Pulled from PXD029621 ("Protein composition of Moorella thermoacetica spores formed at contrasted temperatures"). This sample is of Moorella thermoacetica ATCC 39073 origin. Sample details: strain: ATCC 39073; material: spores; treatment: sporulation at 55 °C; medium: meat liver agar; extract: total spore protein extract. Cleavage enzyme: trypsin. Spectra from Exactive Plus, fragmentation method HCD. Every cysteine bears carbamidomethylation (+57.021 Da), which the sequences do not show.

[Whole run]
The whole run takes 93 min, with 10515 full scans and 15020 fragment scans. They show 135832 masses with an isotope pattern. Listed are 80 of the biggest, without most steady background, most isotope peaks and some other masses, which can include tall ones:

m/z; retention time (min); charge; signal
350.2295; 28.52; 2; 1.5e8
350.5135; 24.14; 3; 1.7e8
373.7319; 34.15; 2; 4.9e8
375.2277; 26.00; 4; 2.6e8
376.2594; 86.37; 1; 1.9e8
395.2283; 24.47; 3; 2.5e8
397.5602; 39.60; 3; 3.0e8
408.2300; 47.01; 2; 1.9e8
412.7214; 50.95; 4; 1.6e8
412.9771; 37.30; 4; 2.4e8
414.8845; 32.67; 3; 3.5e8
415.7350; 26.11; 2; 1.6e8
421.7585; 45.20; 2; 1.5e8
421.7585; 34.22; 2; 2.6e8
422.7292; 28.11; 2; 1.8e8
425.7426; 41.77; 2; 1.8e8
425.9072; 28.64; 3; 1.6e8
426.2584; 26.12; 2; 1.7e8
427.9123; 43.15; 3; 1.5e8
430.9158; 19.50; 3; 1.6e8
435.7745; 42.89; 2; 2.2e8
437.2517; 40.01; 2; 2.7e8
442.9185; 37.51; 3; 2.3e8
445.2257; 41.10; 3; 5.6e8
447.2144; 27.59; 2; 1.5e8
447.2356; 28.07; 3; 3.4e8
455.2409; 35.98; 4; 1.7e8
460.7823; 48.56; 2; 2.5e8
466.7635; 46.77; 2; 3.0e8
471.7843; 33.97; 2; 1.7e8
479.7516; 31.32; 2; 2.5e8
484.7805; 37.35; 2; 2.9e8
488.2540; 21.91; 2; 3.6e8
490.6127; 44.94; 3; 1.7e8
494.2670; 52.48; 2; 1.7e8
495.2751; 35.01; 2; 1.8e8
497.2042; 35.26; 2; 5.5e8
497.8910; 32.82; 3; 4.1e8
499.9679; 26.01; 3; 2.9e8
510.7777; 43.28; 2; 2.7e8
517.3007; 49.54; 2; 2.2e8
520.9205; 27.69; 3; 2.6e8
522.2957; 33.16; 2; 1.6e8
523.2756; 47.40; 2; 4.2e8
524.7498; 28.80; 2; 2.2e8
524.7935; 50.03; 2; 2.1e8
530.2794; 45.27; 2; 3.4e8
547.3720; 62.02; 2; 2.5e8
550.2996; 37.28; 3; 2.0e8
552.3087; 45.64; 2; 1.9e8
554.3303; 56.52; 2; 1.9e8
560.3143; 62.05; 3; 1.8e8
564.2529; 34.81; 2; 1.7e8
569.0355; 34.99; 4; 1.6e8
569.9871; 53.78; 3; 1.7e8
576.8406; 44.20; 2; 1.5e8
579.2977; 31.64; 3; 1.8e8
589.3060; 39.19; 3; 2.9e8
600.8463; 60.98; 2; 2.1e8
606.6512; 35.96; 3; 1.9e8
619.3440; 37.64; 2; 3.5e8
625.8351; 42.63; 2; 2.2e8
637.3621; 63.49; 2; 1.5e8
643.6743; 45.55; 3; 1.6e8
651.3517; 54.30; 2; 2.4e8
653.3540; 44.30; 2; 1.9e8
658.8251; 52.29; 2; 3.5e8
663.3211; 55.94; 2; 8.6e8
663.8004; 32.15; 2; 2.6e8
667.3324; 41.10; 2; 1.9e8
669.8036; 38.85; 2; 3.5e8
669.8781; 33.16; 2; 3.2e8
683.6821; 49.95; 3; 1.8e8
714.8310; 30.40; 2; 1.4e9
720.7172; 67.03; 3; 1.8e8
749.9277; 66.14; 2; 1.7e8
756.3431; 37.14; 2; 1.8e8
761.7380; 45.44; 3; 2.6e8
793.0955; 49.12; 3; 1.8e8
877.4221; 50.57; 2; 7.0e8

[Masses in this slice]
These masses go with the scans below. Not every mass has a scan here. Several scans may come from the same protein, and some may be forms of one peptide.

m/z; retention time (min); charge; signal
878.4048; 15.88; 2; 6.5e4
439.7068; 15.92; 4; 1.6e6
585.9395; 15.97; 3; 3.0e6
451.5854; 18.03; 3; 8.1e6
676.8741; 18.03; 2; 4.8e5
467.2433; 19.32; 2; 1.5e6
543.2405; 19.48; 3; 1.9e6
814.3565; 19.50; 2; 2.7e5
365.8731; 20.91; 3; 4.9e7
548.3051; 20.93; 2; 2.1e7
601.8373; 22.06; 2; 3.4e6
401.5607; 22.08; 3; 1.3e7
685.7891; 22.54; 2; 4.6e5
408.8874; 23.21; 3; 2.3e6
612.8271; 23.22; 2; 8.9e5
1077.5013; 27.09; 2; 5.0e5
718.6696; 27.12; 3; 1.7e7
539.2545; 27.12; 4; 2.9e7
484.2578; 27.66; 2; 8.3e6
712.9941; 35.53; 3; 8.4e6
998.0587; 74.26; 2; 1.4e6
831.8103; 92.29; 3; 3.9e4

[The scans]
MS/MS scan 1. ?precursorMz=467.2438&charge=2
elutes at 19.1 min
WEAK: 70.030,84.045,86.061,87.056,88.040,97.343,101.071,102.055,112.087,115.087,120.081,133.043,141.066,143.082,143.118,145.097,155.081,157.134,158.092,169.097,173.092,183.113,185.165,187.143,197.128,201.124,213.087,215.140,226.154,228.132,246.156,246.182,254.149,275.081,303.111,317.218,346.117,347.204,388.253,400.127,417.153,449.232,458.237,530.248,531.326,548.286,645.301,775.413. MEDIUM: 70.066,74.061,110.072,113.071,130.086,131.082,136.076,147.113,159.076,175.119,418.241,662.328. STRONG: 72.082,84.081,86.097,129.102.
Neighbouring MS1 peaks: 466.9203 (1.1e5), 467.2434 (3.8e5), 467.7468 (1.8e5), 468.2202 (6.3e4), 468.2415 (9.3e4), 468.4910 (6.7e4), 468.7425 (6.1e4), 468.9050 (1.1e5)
Plausible peptides:
* GTLNCAAVK (0.99)
Source protein: Chaperonin GroEL 1 (groEL1, Q2RL13)
Interpreted peaks:
mz,ion
86.097,Imm-L/I
129.102,y1-H2O
84.081,Imm-K-NH3
72.082,Imm-V
662.328,y6
147.113,y1
131.082,a2
74.061,Imm-T
159.076,b2
130.086,y1-NH3
548.286,y5
775.413,y7
417.153,int NCAA
254.149,b3-H2O
187.143,int TL-CO
317.218,y3
115.087,int AA-CO
246.182,y2
141.066,b2-H2O
388.253,y4
303.111,int CAA
346.117,int NCA
228.132,int LN
645.301,y6-NH3
275.081,int NC
143.082,int AA
215.140,int TL
458.237,precursor-H2O(2+)
87.056,Imm-N
133.043,Imm-C(cam)
197.128,int TL-H2O

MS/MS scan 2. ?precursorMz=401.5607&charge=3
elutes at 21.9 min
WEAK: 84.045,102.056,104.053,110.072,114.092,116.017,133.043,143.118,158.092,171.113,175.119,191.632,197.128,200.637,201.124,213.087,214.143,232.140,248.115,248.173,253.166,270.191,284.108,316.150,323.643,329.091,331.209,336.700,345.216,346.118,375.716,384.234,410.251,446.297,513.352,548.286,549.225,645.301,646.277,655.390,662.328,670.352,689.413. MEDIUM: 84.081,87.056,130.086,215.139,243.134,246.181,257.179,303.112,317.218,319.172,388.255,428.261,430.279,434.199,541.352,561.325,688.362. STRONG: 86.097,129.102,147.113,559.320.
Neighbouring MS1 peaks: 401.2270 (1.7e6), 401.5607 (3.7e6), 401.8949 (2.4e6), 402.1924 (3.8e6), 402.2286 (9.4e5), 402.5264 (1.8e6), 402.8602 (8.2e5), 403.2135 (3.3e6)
Compared with scan 1, the neutral mass is about 269.19 Da heavier. Shared peaks include that scan's y1, y2, y3, y4, y5 and y6. Moved by the same mass: that scan's b2 to 428.261 (b4 here).
Plausible peptides:
* LRGTLNCAAVK (0.99)
Source protein: Chaperonin GroEL 1 (groEL1, Q2RL13)
Interpreted peaks:
mz,ion
86.097,Imm-L/I
129.102,y1-H2O
147.113,y1
84.081,Imm-K-NH3
428.261,b4
317.218,y3
130.086,y1-NH3
246.181,y2
87.056,Imm-N
303.112,int CAA
388.255,y4
133.043,Imm-C(cam)
655.390,b6
548.286,y5
662.328,y6
645.301,y6-NH3
253.166,b2-NH3
410.251,b4-H2O
270.191,b2
346.118,int NCA

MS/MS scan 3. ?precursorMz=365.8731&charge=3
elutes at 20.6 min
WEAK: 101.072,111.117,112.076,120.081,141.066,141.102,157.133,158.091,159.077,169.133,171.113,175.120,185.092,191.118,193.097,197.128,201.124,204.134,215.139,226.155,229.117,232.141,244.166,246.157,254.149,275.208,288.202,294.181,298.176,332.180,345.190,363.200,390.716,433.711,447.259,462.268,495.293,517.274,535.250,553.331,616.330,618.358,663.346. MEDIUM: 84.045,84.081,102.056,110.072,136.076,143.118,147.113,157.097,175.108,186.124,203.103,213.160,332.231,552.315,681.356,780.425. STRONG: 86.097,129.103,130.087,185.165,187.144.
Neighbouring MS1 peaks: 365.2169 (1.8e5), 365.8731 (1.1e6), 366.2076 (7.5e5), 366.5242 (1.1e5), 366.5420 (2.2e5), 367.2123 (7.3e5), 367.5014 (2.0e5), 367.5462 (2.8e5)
Plausible peptides:
* TTIVEGYGKK (0.99)
Source protein: Chaperonin GroEL 1 (groEL1, Q2RL13)
Interpreted peaks:
mz,ion
86.097,Imm-L/I
130.087,y1-NH3
129.103,y1-H2O
185.165,int IV-CO
187.144,int TI-CO
681.356,y6
84.081,Imm-K-NH3
136.076,Imm-Y
175.108,a2
147.113,y1
780.425,y7
552.315,y5
84.045,Imm-E-H2O
186.124,int GK
203.103,b2
332.231,y3
213.160,int IV
102.056,Imm-E
201.124,int VE-CO
215.139,int TI
663.346,y6-H2O
390.716,y7(2+)
185.092,b2-H2O
298.176,b3-H2O
332.180,y6-H2O(2+)
495.293,y4
229.117,int VE
197.128,int TI-H2O
275.208,y2
447.259,y8(2+)

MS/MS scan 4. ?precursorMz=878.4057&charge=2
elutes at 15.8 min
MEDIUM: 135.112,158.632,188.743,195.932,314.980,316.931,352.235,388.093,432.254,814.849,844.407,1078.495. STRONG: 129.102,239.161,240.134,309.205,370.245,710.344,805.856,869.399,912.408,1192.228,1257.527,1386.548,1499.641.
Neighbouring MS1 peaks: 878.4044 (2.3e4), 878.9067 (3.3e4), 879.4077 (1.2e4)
Plausible peptides:
* KQIEETDSDYDREK (0.90)
Source protein: Chaperonin GroEL 1 (groEL1, Q2RL13)
Interpreted peaks:
mz,ion
129.102,y1-H2O
1499.641,y12
710.344,y5
912.408,y7
240.134,b2-NH3
1257.527,y10
805.856,y13-NH3(2+)
370.245,b3
869.399,precursor-H2O(2+)
1386.548,y11
432.254,y3
844.407,b7
352.235,b3-H2O

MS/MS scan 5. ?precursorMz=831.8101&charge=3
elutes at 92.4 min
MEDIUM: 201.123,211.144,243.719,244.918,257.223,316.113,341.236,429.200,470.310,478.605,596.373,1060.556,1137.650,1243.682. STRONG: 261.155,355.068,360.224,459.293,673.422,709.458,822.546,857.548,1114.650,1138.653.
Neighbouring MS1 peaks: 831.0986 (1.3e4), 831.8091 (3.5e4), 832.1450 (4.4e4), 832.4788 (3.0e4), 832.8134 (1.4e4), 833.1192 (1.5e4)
Plausible peptides:
* TGKPLVIIAEDIEGEALATLVVNK (0.90)
Source protein: Chaperonin GroEL 1 (groEL1, Q2RL13)
Interpreted peaks:
mz,ion
709.458,b7
1114.650,y11
360.224,y3
857.548,y8
673.422,y6
261.155,y2
822.546,b8
459.293,y4
1138.653,b11 iso1
596.373,b6
316.113,int AED
1137.650,b11
1243.682,y12
429.200,int IAED
211.144,int PL

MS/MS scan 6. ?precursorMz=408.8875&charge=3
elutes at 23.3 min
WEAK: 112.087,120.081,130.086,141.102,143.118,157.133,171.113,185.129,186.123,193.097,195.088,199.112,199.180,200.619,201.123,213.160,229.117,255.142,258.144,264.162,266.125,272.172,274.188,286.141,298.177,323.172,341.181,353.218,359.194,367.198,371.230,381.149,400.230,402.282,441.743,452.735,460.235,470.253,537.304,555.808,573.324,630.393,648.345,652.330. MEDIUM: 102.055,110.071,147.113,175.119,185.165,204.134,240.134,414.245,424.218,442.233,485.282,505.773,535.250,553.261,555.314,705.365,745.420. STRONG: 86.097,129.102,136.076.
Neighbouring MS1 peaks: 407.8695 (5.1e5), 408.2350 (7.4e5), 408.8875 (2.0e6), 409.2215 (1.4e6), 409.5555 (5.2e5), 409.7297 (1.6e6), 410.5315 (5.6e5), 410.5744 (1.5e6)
Plausible peptides:
* EKTTIVEGYGK (0.99)
Source protein: Chaperonin GroEL 1 (groEL1, Q2RL13)
Interpreted peaks:
mz,ion
86.097,Imm-L/I
136.076,Imm-Y
129.102,y1-H2O
204.134,y2
553.261,y5
424.218,y4
185.165,int IV-CO
535.250,y5-H2O
102.055,a1
442.233,b4-H2O
555.314,b5-H2O
147.113,y1
240.134,b2-H2O
652.330,y6
201.123,int VE-CO
367.198,y3
186.123,y2-H2O
130.086,y1-NH3
258.144,b2
573.324,b5
229.117,int VE
213.160,int IV
341.181,b3-H2O
460.235,b4
323.172,y9(3+)
359.194,b3
286.141,int VEG

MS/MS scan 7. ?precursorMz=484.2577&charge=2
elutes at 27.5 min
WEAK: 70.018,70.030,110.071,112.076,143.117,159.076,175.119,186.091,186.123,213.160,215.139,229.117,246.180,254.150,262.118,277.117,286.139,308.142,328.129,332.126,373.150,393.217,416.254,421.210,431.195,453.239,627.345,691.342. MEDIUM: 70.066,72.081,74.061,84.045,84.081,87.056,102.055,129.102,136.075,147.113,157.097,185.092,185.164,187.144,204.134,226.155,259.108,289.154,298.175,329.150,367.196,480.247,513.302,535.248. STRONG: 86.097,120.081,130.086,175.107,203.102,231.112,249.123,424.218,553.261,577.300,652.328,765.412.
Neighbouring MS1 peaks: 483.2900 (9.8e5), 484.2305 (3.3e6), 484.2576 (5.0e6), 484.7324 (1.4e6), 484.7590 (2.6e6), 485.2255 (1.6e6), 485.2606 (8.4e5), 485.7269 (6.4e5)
Relative to scan 3, the neutral mass is about 128.10 Da lighter. Shared peaks include scan 3's b2 and y1. Moved by the same mass: scan 3's y3 to 204.134 (y2 here), y4 to 367.196 (y3 here), y5 to 424.218 (y4 here), y6 to 553.261 (y5 here), y7 to 652.328 (y6 here).
Plausible peptides:
* TTIVEGYGK (0.99)
Source protein: Chaperonin GroEL 1 (groEL1, Q2RL13)
Interpreted peaks:
mz,ion
86.097,Imm-L/I
175.107,a2
130.086,y1-NH3
652.328,y6
203.102,b2
765.412,y7
553.261,y5
424.218,y4
129.102,y1-H2O
204.134,y2
74.061,a1
185.092,b2-H2O
72.081,Imm-V
84.081,Imm-K-NH3
147.113,y1
298.175,b3-H2O
136.075,Imm-Y
185.164,int IV-CO
187.144,int TI-CO
367.196,y3
84.045,Imm-E-H2O
535.248,y5-H2O
102.055,Imm-E
186.123,y2-H2O
213.160,int IV
286.139,int VEG
215.139,int TI
229.117,int VE
Probably mixed in: EFNPSM[Oxidation]VK, 2+, precursor 484.23. Ions: y2 246.180, b2 277.117, y3 393.217, y4 480.247, y5 577.300, y6 691.342

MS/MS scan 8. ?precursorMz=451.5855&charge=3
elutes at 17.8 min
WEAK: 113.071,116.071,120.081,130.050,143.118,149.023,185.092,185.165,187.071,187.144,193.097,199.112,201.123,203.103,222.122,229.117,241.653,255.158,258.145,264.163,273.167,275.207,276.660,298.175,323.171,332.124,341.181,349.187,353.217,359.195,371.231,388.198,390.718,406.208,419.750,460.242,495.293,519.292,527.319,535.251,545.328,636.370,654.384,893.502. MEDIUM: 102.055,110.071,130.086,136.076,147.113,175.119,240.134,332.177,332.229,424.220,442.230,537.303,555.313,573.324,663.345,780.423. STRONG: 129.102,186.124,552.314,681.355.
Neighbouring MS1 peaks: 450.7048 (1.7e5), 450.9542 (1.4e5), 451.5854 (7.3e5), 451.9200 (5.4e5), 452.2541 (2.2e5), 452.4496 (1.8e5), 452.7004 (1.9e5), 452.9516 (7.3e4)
Against scan 6, this peptide measures about 128.09 Da heavier. The peaks in common include that scan's b2, b3, b4, b5 and y1. Shifted by that mass: that scan's y2 to 332.229 (y3 here), y3 to 495.293 (y4 here), y4 to 552.314 (y5 here), y5 to 681.355 (y6 here), y6 to 780.423 (y7 here).
Plausible peptides:
* EKTTIVEGYGKK (0.99)
Source protein: Chaperonin GroEL 1 (groEL1, Q2RL13)
Interpreted peaks:
mz,ion
129.102,y1-H2O
681.355,y6
552.314,y5
186.124,int GK
102.055,a1
136.076,Imm-Y
555.313,b5-H2O
663.345,y6-H2O
240.134,b2-H2O
332.177,y6-H2O(2+)
780.423,y7
147.113,y1
332.229,y3
442.230,b4-H2O
130.086,y1-NH3
573.324,b5
495.293,y4
258.145,b2
341.181,y6(2+)
201.123,int VE-CO
275.207,y2
229.117,int VE
276.660,y5(2+)
654.384,b6-H2O
359.195,b3
460.242,b4
390.718,y7(2+)
349.187,int YGK
203.103,int TT
545.328,a5
406.208,int GYGK
185.092,int TT-H2O
893.502,y8
187.071,int EG

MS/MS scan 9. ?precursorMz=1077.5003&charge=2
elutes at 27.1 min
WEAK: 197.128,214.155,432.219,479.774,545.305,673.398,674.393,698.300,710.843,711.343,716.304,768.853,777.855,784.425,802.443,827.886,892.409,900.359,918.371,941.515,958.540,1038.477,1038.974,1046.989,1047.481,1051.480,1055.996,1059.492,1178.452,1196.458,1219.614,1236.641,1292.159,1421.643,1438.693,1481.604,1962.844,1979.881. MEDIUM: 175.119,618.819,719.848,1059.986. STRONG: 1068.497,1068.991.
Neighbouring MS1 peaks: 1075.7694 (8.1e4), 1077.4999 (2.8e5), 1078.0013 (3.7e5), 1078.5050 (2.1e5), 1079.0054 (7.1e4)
Plausible peptides:
* QIEETDSDYDREKLQER (0.99)
Source protein: Chaperonin GroEL 1 (groEL1, Q2RL13)
Interpreted peaks:
mz,ion
1068.991,precursor-NH3(2+)
1068.497,precursor-H2O(2+)
719.848,y11(2+)
618.819,y9(2+)
175.119,y1
958.540,y7
1236.641,y9
892.409,y14(2+)
673.398,y5
827.886,y13(2+)
802.443,y6
1438.693,y11
698.300,b6-H2O
214.155,a2
711.343,y11-NH3(2+)
900.359,b8-H2O
545.305,y4
1979.881,b16
1962.844,b16-NH3
1178.452,b10-H2O
1219.614,y9-NH3
432.219,y3
1481.604,b12
784.425,y6-H2O
918.371,b8
716.304,b6
710.843,y11-H2O(2+)
1196.458,b10
941.515,y7-NH3
768.853,y12-NH3(2+)

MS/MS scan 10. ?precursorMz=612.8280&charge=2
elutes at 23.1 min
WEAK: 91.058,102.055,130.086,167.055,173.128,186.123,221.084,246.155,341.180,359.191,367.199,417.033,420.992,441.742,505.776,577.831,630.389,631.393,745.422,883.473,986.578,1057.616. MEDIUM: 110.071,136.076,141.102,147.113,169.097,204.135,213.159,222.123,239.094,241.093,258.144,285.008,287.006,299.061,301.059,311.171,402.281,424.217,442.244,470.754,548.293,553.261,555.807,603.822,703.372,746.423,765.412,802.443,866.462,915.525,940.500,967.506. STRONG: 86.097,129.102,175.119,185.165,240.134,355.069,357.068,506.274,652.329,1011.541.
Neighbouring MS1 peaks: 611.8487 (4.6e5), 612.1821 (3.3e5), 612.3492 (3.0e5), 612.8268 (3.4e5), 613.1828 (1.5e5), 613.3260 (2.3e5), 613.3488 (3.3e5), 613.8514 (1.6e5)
The same neutral mass as scan 6, in a different charge state and at about the same time. Recurring here: that scan's b2, b3, y1, y2, y3, y4, y5 and y6.
Plausible peptides:
* EKTTIVEGYGK (0.99)
Source protein: Chaperonin GroEL 1 (groEL1, Q2RL13)
Interpreted peaks:
mz,ion
129.102,y1-H2O
240.134,b2-H2O
86.097,Imm-L/I
652.329,y6
967.506,y9
424.217,y4
866.462,y8
553.261,y5
204.135,y2
136.076,Imm-Y
765.412,y7
603.822,precursor-H2O(2+)
147.113,y1
258.144,b2
130.086,y1-NH3
186.123,y2-H2O
367.199,y3
359.191,b3
341.180,b3-H2O
102.055,a1

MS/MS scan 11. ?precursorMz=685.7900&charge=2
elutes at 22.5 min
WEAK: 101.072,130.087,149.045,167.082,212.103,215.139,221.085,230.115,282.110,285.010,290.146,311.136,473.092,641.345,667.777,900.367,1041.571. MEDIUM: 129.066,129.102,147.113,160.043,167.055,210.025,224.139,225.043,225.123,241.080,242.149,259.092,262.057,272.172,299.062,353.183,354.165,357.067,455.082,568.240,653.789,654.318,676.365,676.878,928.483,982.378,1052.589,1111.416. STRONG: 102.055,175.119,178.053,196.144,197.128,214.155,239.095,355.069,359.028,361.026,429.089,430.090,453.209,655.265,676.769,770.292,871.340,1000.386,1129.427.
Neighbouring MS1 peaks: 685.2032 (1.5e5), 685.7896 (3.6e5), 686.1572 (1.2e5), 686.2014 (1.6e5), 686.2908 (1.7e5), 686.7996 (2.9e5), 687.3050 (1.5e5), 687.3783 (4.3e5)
Relative to scan 9, this peptide measures about 783.42 Da lighter. The peaks in common include that scan's y1. Moved by the same mass: that scan's y9 to 453.209 (y3 here), y11 to 655.265 (y5 here).
Plausible peptides:
* QIEETDSDYDR (0.99)
Source protein: Chaperonin GroEL 1 (groEL1, Q2RL13)
Interpreted peaks:
mz,ion
214.155,a2
1129.427,y9
175.119,y1
871.340,y7
655.265,y5
453.209,y3
102.055,Imm-E
1000.386,y8
770.292,y6
224.139,b2-H2O
225.123,b2-NH3
242.149,b2
354.165,b3-NH3
353.183,b3-H2O
1111.416,y9-H2O
568.240,y4
982.378,y8-H2O
101.072,a1
290.146,y2
900.367,b8-H2O

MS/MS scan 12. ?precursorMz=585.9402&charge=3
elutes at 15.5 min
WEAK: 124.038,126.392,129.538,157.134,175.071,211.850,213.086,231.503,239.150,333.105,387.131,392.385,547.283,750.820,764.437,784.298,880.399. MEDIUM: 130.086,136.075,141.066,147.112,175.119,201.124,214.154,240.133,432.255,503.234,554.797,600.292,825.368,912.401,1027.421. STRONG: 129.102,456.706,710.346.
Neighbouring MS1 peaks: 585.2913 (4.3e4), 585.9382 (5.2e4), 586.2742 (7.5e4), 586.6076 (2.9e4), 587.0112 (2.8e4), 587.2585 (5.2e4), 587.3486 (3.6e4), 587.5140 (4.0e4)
The same neutral mass as scan 4, at another charge and at about the same time. Shared peaks include that scan's y3, y5 and y7.
Plausible peptides:
* KQIEETDSDYDREK (0.99)
Source protein: Chaperonin GroEL 1 (groEL1, Q2RL13)
Interpreted peaks:
mz,ion
129.102,y1-H2O
710.346,y5
456.706,y7(2+)
240.133,b2-NH3
912.401,y7
432.255,y3
136.075,Imm-Y
1027.421,y8
825.368,y6
130.086,y1-NH3
147.112,y1
239.150,b2-H2O
547.283,y4

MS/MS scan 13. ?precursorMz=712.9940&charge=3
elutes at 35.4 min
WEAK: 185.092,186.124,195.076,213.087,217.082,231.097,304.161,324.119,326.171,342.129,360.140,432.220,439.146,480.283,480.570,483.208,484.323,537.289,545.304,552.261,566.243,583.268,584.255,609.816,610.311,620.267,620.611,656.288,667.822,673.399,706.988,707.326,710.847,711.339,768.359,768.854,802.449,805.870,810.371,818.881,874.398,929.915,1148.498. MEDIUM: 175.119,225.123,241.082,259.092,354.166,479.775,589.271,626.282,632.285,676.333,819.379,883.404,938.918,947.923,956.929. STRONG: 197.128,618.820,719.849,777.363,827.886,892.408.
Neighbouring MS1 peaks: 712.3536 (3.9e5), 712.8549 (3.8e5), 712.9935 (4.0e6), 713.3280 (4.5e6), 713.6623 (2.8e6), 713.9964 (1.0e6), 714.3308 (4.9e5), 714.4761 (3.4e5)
Compared with scan 9, this peptide measures about 17.03 Da lighter. Shared peaks include scan 9's y3, y4, y5, y6, y9(2+), y11(2+), y13(2+) and y14(2+).
Plausible peptides:
* [Gln->pyro-Glu]-QIEETDSDYDREKLQER (0.99)
Source protein: Chaperonin GroEL 1 (groEL1, Q2RL13)
Interpreted peaks:
mz,ion
827.886,y13(2+)
719.849,y11(2+)
197.128,a2
777.363,y12(2+)
892.408,y14(2+)
618.820,y9(2+)
479.775,y7(2+)
225.123,b2
241.082,int EE-H2O
259.092,int EE
883.404,y14-H2O(2+)
354.166,b3
956.929,y15(2+)
175.119,y1
947.923,y15-H2O(2+)
676.333,y10(2+)
819.379,y13-NH3(2+)
768.854,y12-NH3(2+)
545.304,y4
818.881,y13-H2O(2+)
213.087,int ET-H2O
711.339,y11-NH3(2+)
342.129,int EET-H2O
231.097,int ET
537.289,y8(2+)
768.359,y12-H2O(2+)
432.220,y3
673.399,y5
326.171,a3
610.311,y9-NH3(2+)
707.326,precursor-H2O(3+) iso1
710.847,y11-H2O(2+)
483.208,b4
584.255,b5
217.082,int TD
706.988,precursor-H2O(3+)
304.161,y2
802.449,y6
566.243,b5-H2O
667.822,y10-NH3(2+)
609.816,y9-H2O(2+)
360.140,int EET

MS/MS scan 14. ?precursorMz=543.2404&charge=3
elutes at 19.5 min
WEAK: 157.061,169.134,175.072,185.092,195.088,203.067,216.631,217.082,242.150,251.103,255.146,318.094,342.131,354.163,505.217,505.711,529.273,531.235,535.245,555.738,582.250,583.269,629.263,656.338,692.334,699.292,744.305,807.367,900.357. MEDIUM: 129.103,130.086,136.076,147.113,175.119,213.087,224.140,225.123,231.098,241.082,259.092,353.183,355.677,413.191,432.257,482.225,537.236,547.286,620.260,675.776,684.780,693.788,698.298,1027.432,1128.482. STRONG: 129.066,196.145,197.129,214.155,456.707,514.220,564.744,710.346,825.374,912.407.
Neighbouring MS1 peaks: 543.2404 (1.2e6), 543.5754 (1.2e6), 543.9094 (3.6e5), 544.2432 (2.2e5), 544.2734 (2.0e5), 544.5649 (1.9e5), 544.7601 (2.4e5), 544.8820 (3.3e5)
Relative to scan 4, this peptide measures about 128.10 Da lighter. Recurring here: that scan's y3, y5 and y7. Shifted by that mass: scan 4's b3 to 242.150 (b2 here).
Plausible peptides:
* QIEETDSDYDREK (0.99)
Source protein: Chaperonin GroEL 1 (groEL1, Q2RL13)
Interpreted peaks:
mz,ion
456.707,y7(2+)
514.220,y8(2+)
710.346,y5
825.374,y6
214.155,a2
564.744,y9(2+)
912.407,y7
355.677,y5(2+)
136.076,Imm-Y
129.103,y1-H2O
547.286,y4
432.257,y3
1027.432,y8
537.236,precursor-H2O(3+)
482.225,b4-H2O
241.082,int EE-H2O
224.140,b2-H2O
259.092,int EE
698.298,b6-H2O
231.098,int ET
684.780,y11-H2O(2+)
620.260,y10-H2O(2+)
147.113,y1
225.123,b2-NH3
353.183,b3-H2O
130.086,y1-NH3
213.087,int ET-H2O
413.191,y6(2+)
693.788,y11(2+)
1128.482,y9
175.072,int DS-CO
555.738,y9-H2O(2+)
900.357,b8-H2O
203.067,int DS
807.367,y6-H2O
217.082,int TD
583.269,b5-H2O
242.150,b2
505.711,y8-NH3(2+)
529.273,y4-H2O
629.263,y10(2+)
505.217,y8-H2O(2+)
318.094,int DSD
692.334,y5-H2O
216.631,y3(2+)
354.163,b3-NH3

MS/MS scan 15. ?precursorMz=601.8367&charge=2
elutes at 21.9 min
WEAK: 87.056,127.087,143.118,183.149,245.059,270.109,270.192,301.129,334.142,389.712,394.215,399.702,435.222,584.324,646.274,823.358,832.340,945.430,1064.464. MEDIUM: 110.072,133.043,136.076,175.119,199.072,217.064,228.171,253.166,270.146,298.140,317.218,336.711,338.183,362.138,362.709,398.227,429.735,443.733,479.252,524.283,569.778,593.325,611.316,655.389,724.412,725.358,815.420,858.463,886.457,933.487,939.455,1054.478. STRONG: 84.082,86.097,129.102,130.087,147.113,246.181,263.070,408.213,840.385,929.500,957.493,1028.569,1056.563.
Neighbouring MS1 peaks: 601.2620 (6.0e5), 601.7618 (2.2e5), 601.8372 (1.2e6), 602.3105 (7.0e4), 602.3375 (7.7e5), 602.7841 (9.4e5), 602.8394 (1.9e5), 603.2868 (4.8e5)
Same neutral mass as scan 2, at another charge and at about the same time. Recurring here: that scan's b2, b6, y1, y2 and y3.
Plausible peptides:
* LRGTLNCAAVK (0.99)
Source protein: Chaperonin GroEL 1 (groEL1, Q2RL13)
Interpreted peaks:
mz,ion
147.113,y1
957.493,b9
129.102,y1-H2O
84.082,Imm-K-NH3
130.087,y1-NH3
86.097,Imm-L/I
246.181,y2
1028.569,a10
929.500,a9
1056.563,b10
408.213,b7(2+)
886.457,b8
443.733,b8(2+)
317.218,y3
655.389,b6
253.166,b2-NH3
933.487,y9
133.043,Imm-C(cam)
858.463,a8
815.420,b7
479.252,b9(2+)
228.171,y2-H2O
593.325,precursor-NH3(2+)
399.702,b7-NH3(2+)
270.192,b2
435.222,b8-NH3(2+)
87.056,Imm-N

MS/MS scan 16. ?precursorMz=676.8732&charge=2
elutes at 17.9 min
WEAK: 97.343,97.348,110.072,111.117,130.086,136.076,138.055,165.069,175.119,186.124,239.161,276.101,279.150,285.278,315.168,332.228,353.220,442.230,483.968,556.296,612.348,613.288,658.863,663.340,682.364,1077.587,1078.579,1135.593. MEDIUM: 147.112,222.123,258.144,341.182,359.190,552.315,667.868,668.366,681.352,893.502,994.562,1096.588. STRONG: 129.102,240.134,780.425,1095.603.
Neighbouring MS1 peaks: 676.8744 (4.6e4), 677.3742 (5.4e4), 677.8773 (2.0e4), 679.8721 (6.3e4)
Same neutral mass as scan 8, in a different charge state and at about the same time. Recurring here: scan 8's b3, y1, y3, y5, y6, y6(2+), y7 and y8.
Plausible peptides:
* EKTTIVEGYGKK (0.99)
Source protein: Chaperonin GroEL 1 (groEL1, Q2RL13)
Interpreted peaks:
mz,ion
129.102,y1-H2O
240.134,b2-H2O
1095.603,y10
780.425,y7
994.562,y9
147.112,y1
552.315,y5
893.502,y8
668.366,precursor-NH3(2+)
681.352,y6
667.868,precursor-H2O(2+)
359.190,b3
258.144,b2
341.182,y6(2+)
130.086,y1-NH3
186.124,int GK
612.348,y11(2+)
1078.579,y10-NH3
332.228,y3
663.340,y6-H2O
442.230,b4-H2O
1077.587,y10-H2O
556.296,b5-NH3
136.076,Imm-Y

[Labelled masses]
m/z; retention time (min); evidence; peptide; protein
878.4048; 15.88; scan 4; KQIEETDSDYDREK; groEL1
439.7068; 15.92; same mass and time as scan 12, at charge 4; KQIEETDSDYDREK; groEL1
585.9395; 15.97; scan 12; KQIEETDSDYDREK; groEL1
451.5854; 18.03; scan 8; EKTTIVEGYGKK; groEL1
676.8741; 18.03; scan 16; EKTTIVEGYGKK; groEL1
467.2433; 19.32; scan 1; GTLNCAAVK; groEL1
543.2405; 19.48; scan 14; QIEETDSDYDREK; groEL1
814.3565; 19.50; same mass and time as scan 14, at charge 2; QIEETDSDYDREK; groEL1
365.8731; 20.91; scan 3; TTIVEGYGKK; groEL1
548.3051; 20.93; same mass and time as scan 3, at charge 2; TTIVEGYGKK; groEL1
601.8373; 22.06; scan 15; LRGTLNCAAVK; groEL1
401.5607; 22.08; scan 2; LRGTLNCAAVK; groEL1
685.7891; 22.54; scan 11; QIEETDSDYDR; groEL1
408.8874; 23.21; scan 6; EKTTIVEGYGK; groEL1
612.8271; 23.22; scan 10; EKTTIVEGYGK; groEL1
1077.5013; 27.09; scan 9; QIEETDSDYDREKLQER; groEL1
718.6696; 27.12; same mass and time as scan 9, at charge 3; QIEETDSDYDREKLQER; groEL1
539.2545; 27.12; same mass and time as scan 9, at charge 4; QIEETDSDYDREKLQER; groEL1
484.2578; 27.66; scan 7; TTIVEGYGK; groEL1
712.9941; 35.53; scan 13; [Gln->pyro-Glu]-QIEETDSDYDREKLQER; groEL1
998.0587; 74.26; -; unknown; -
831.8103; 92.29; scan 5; TGKPLVIIAEDIEGEALATLVVNK; groEL1

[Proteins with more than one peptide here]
- Scans 1, 2, 3, 4, 5, 6, 7, 8, 9, 10, 11, 12, 13, 14, 15 and 16: 11 peptides of Chaperonin GroEL 1 (groEL1, Q2RL13). These scans cover residues 242-276, 327-338 and 350-367 of its 539 residues.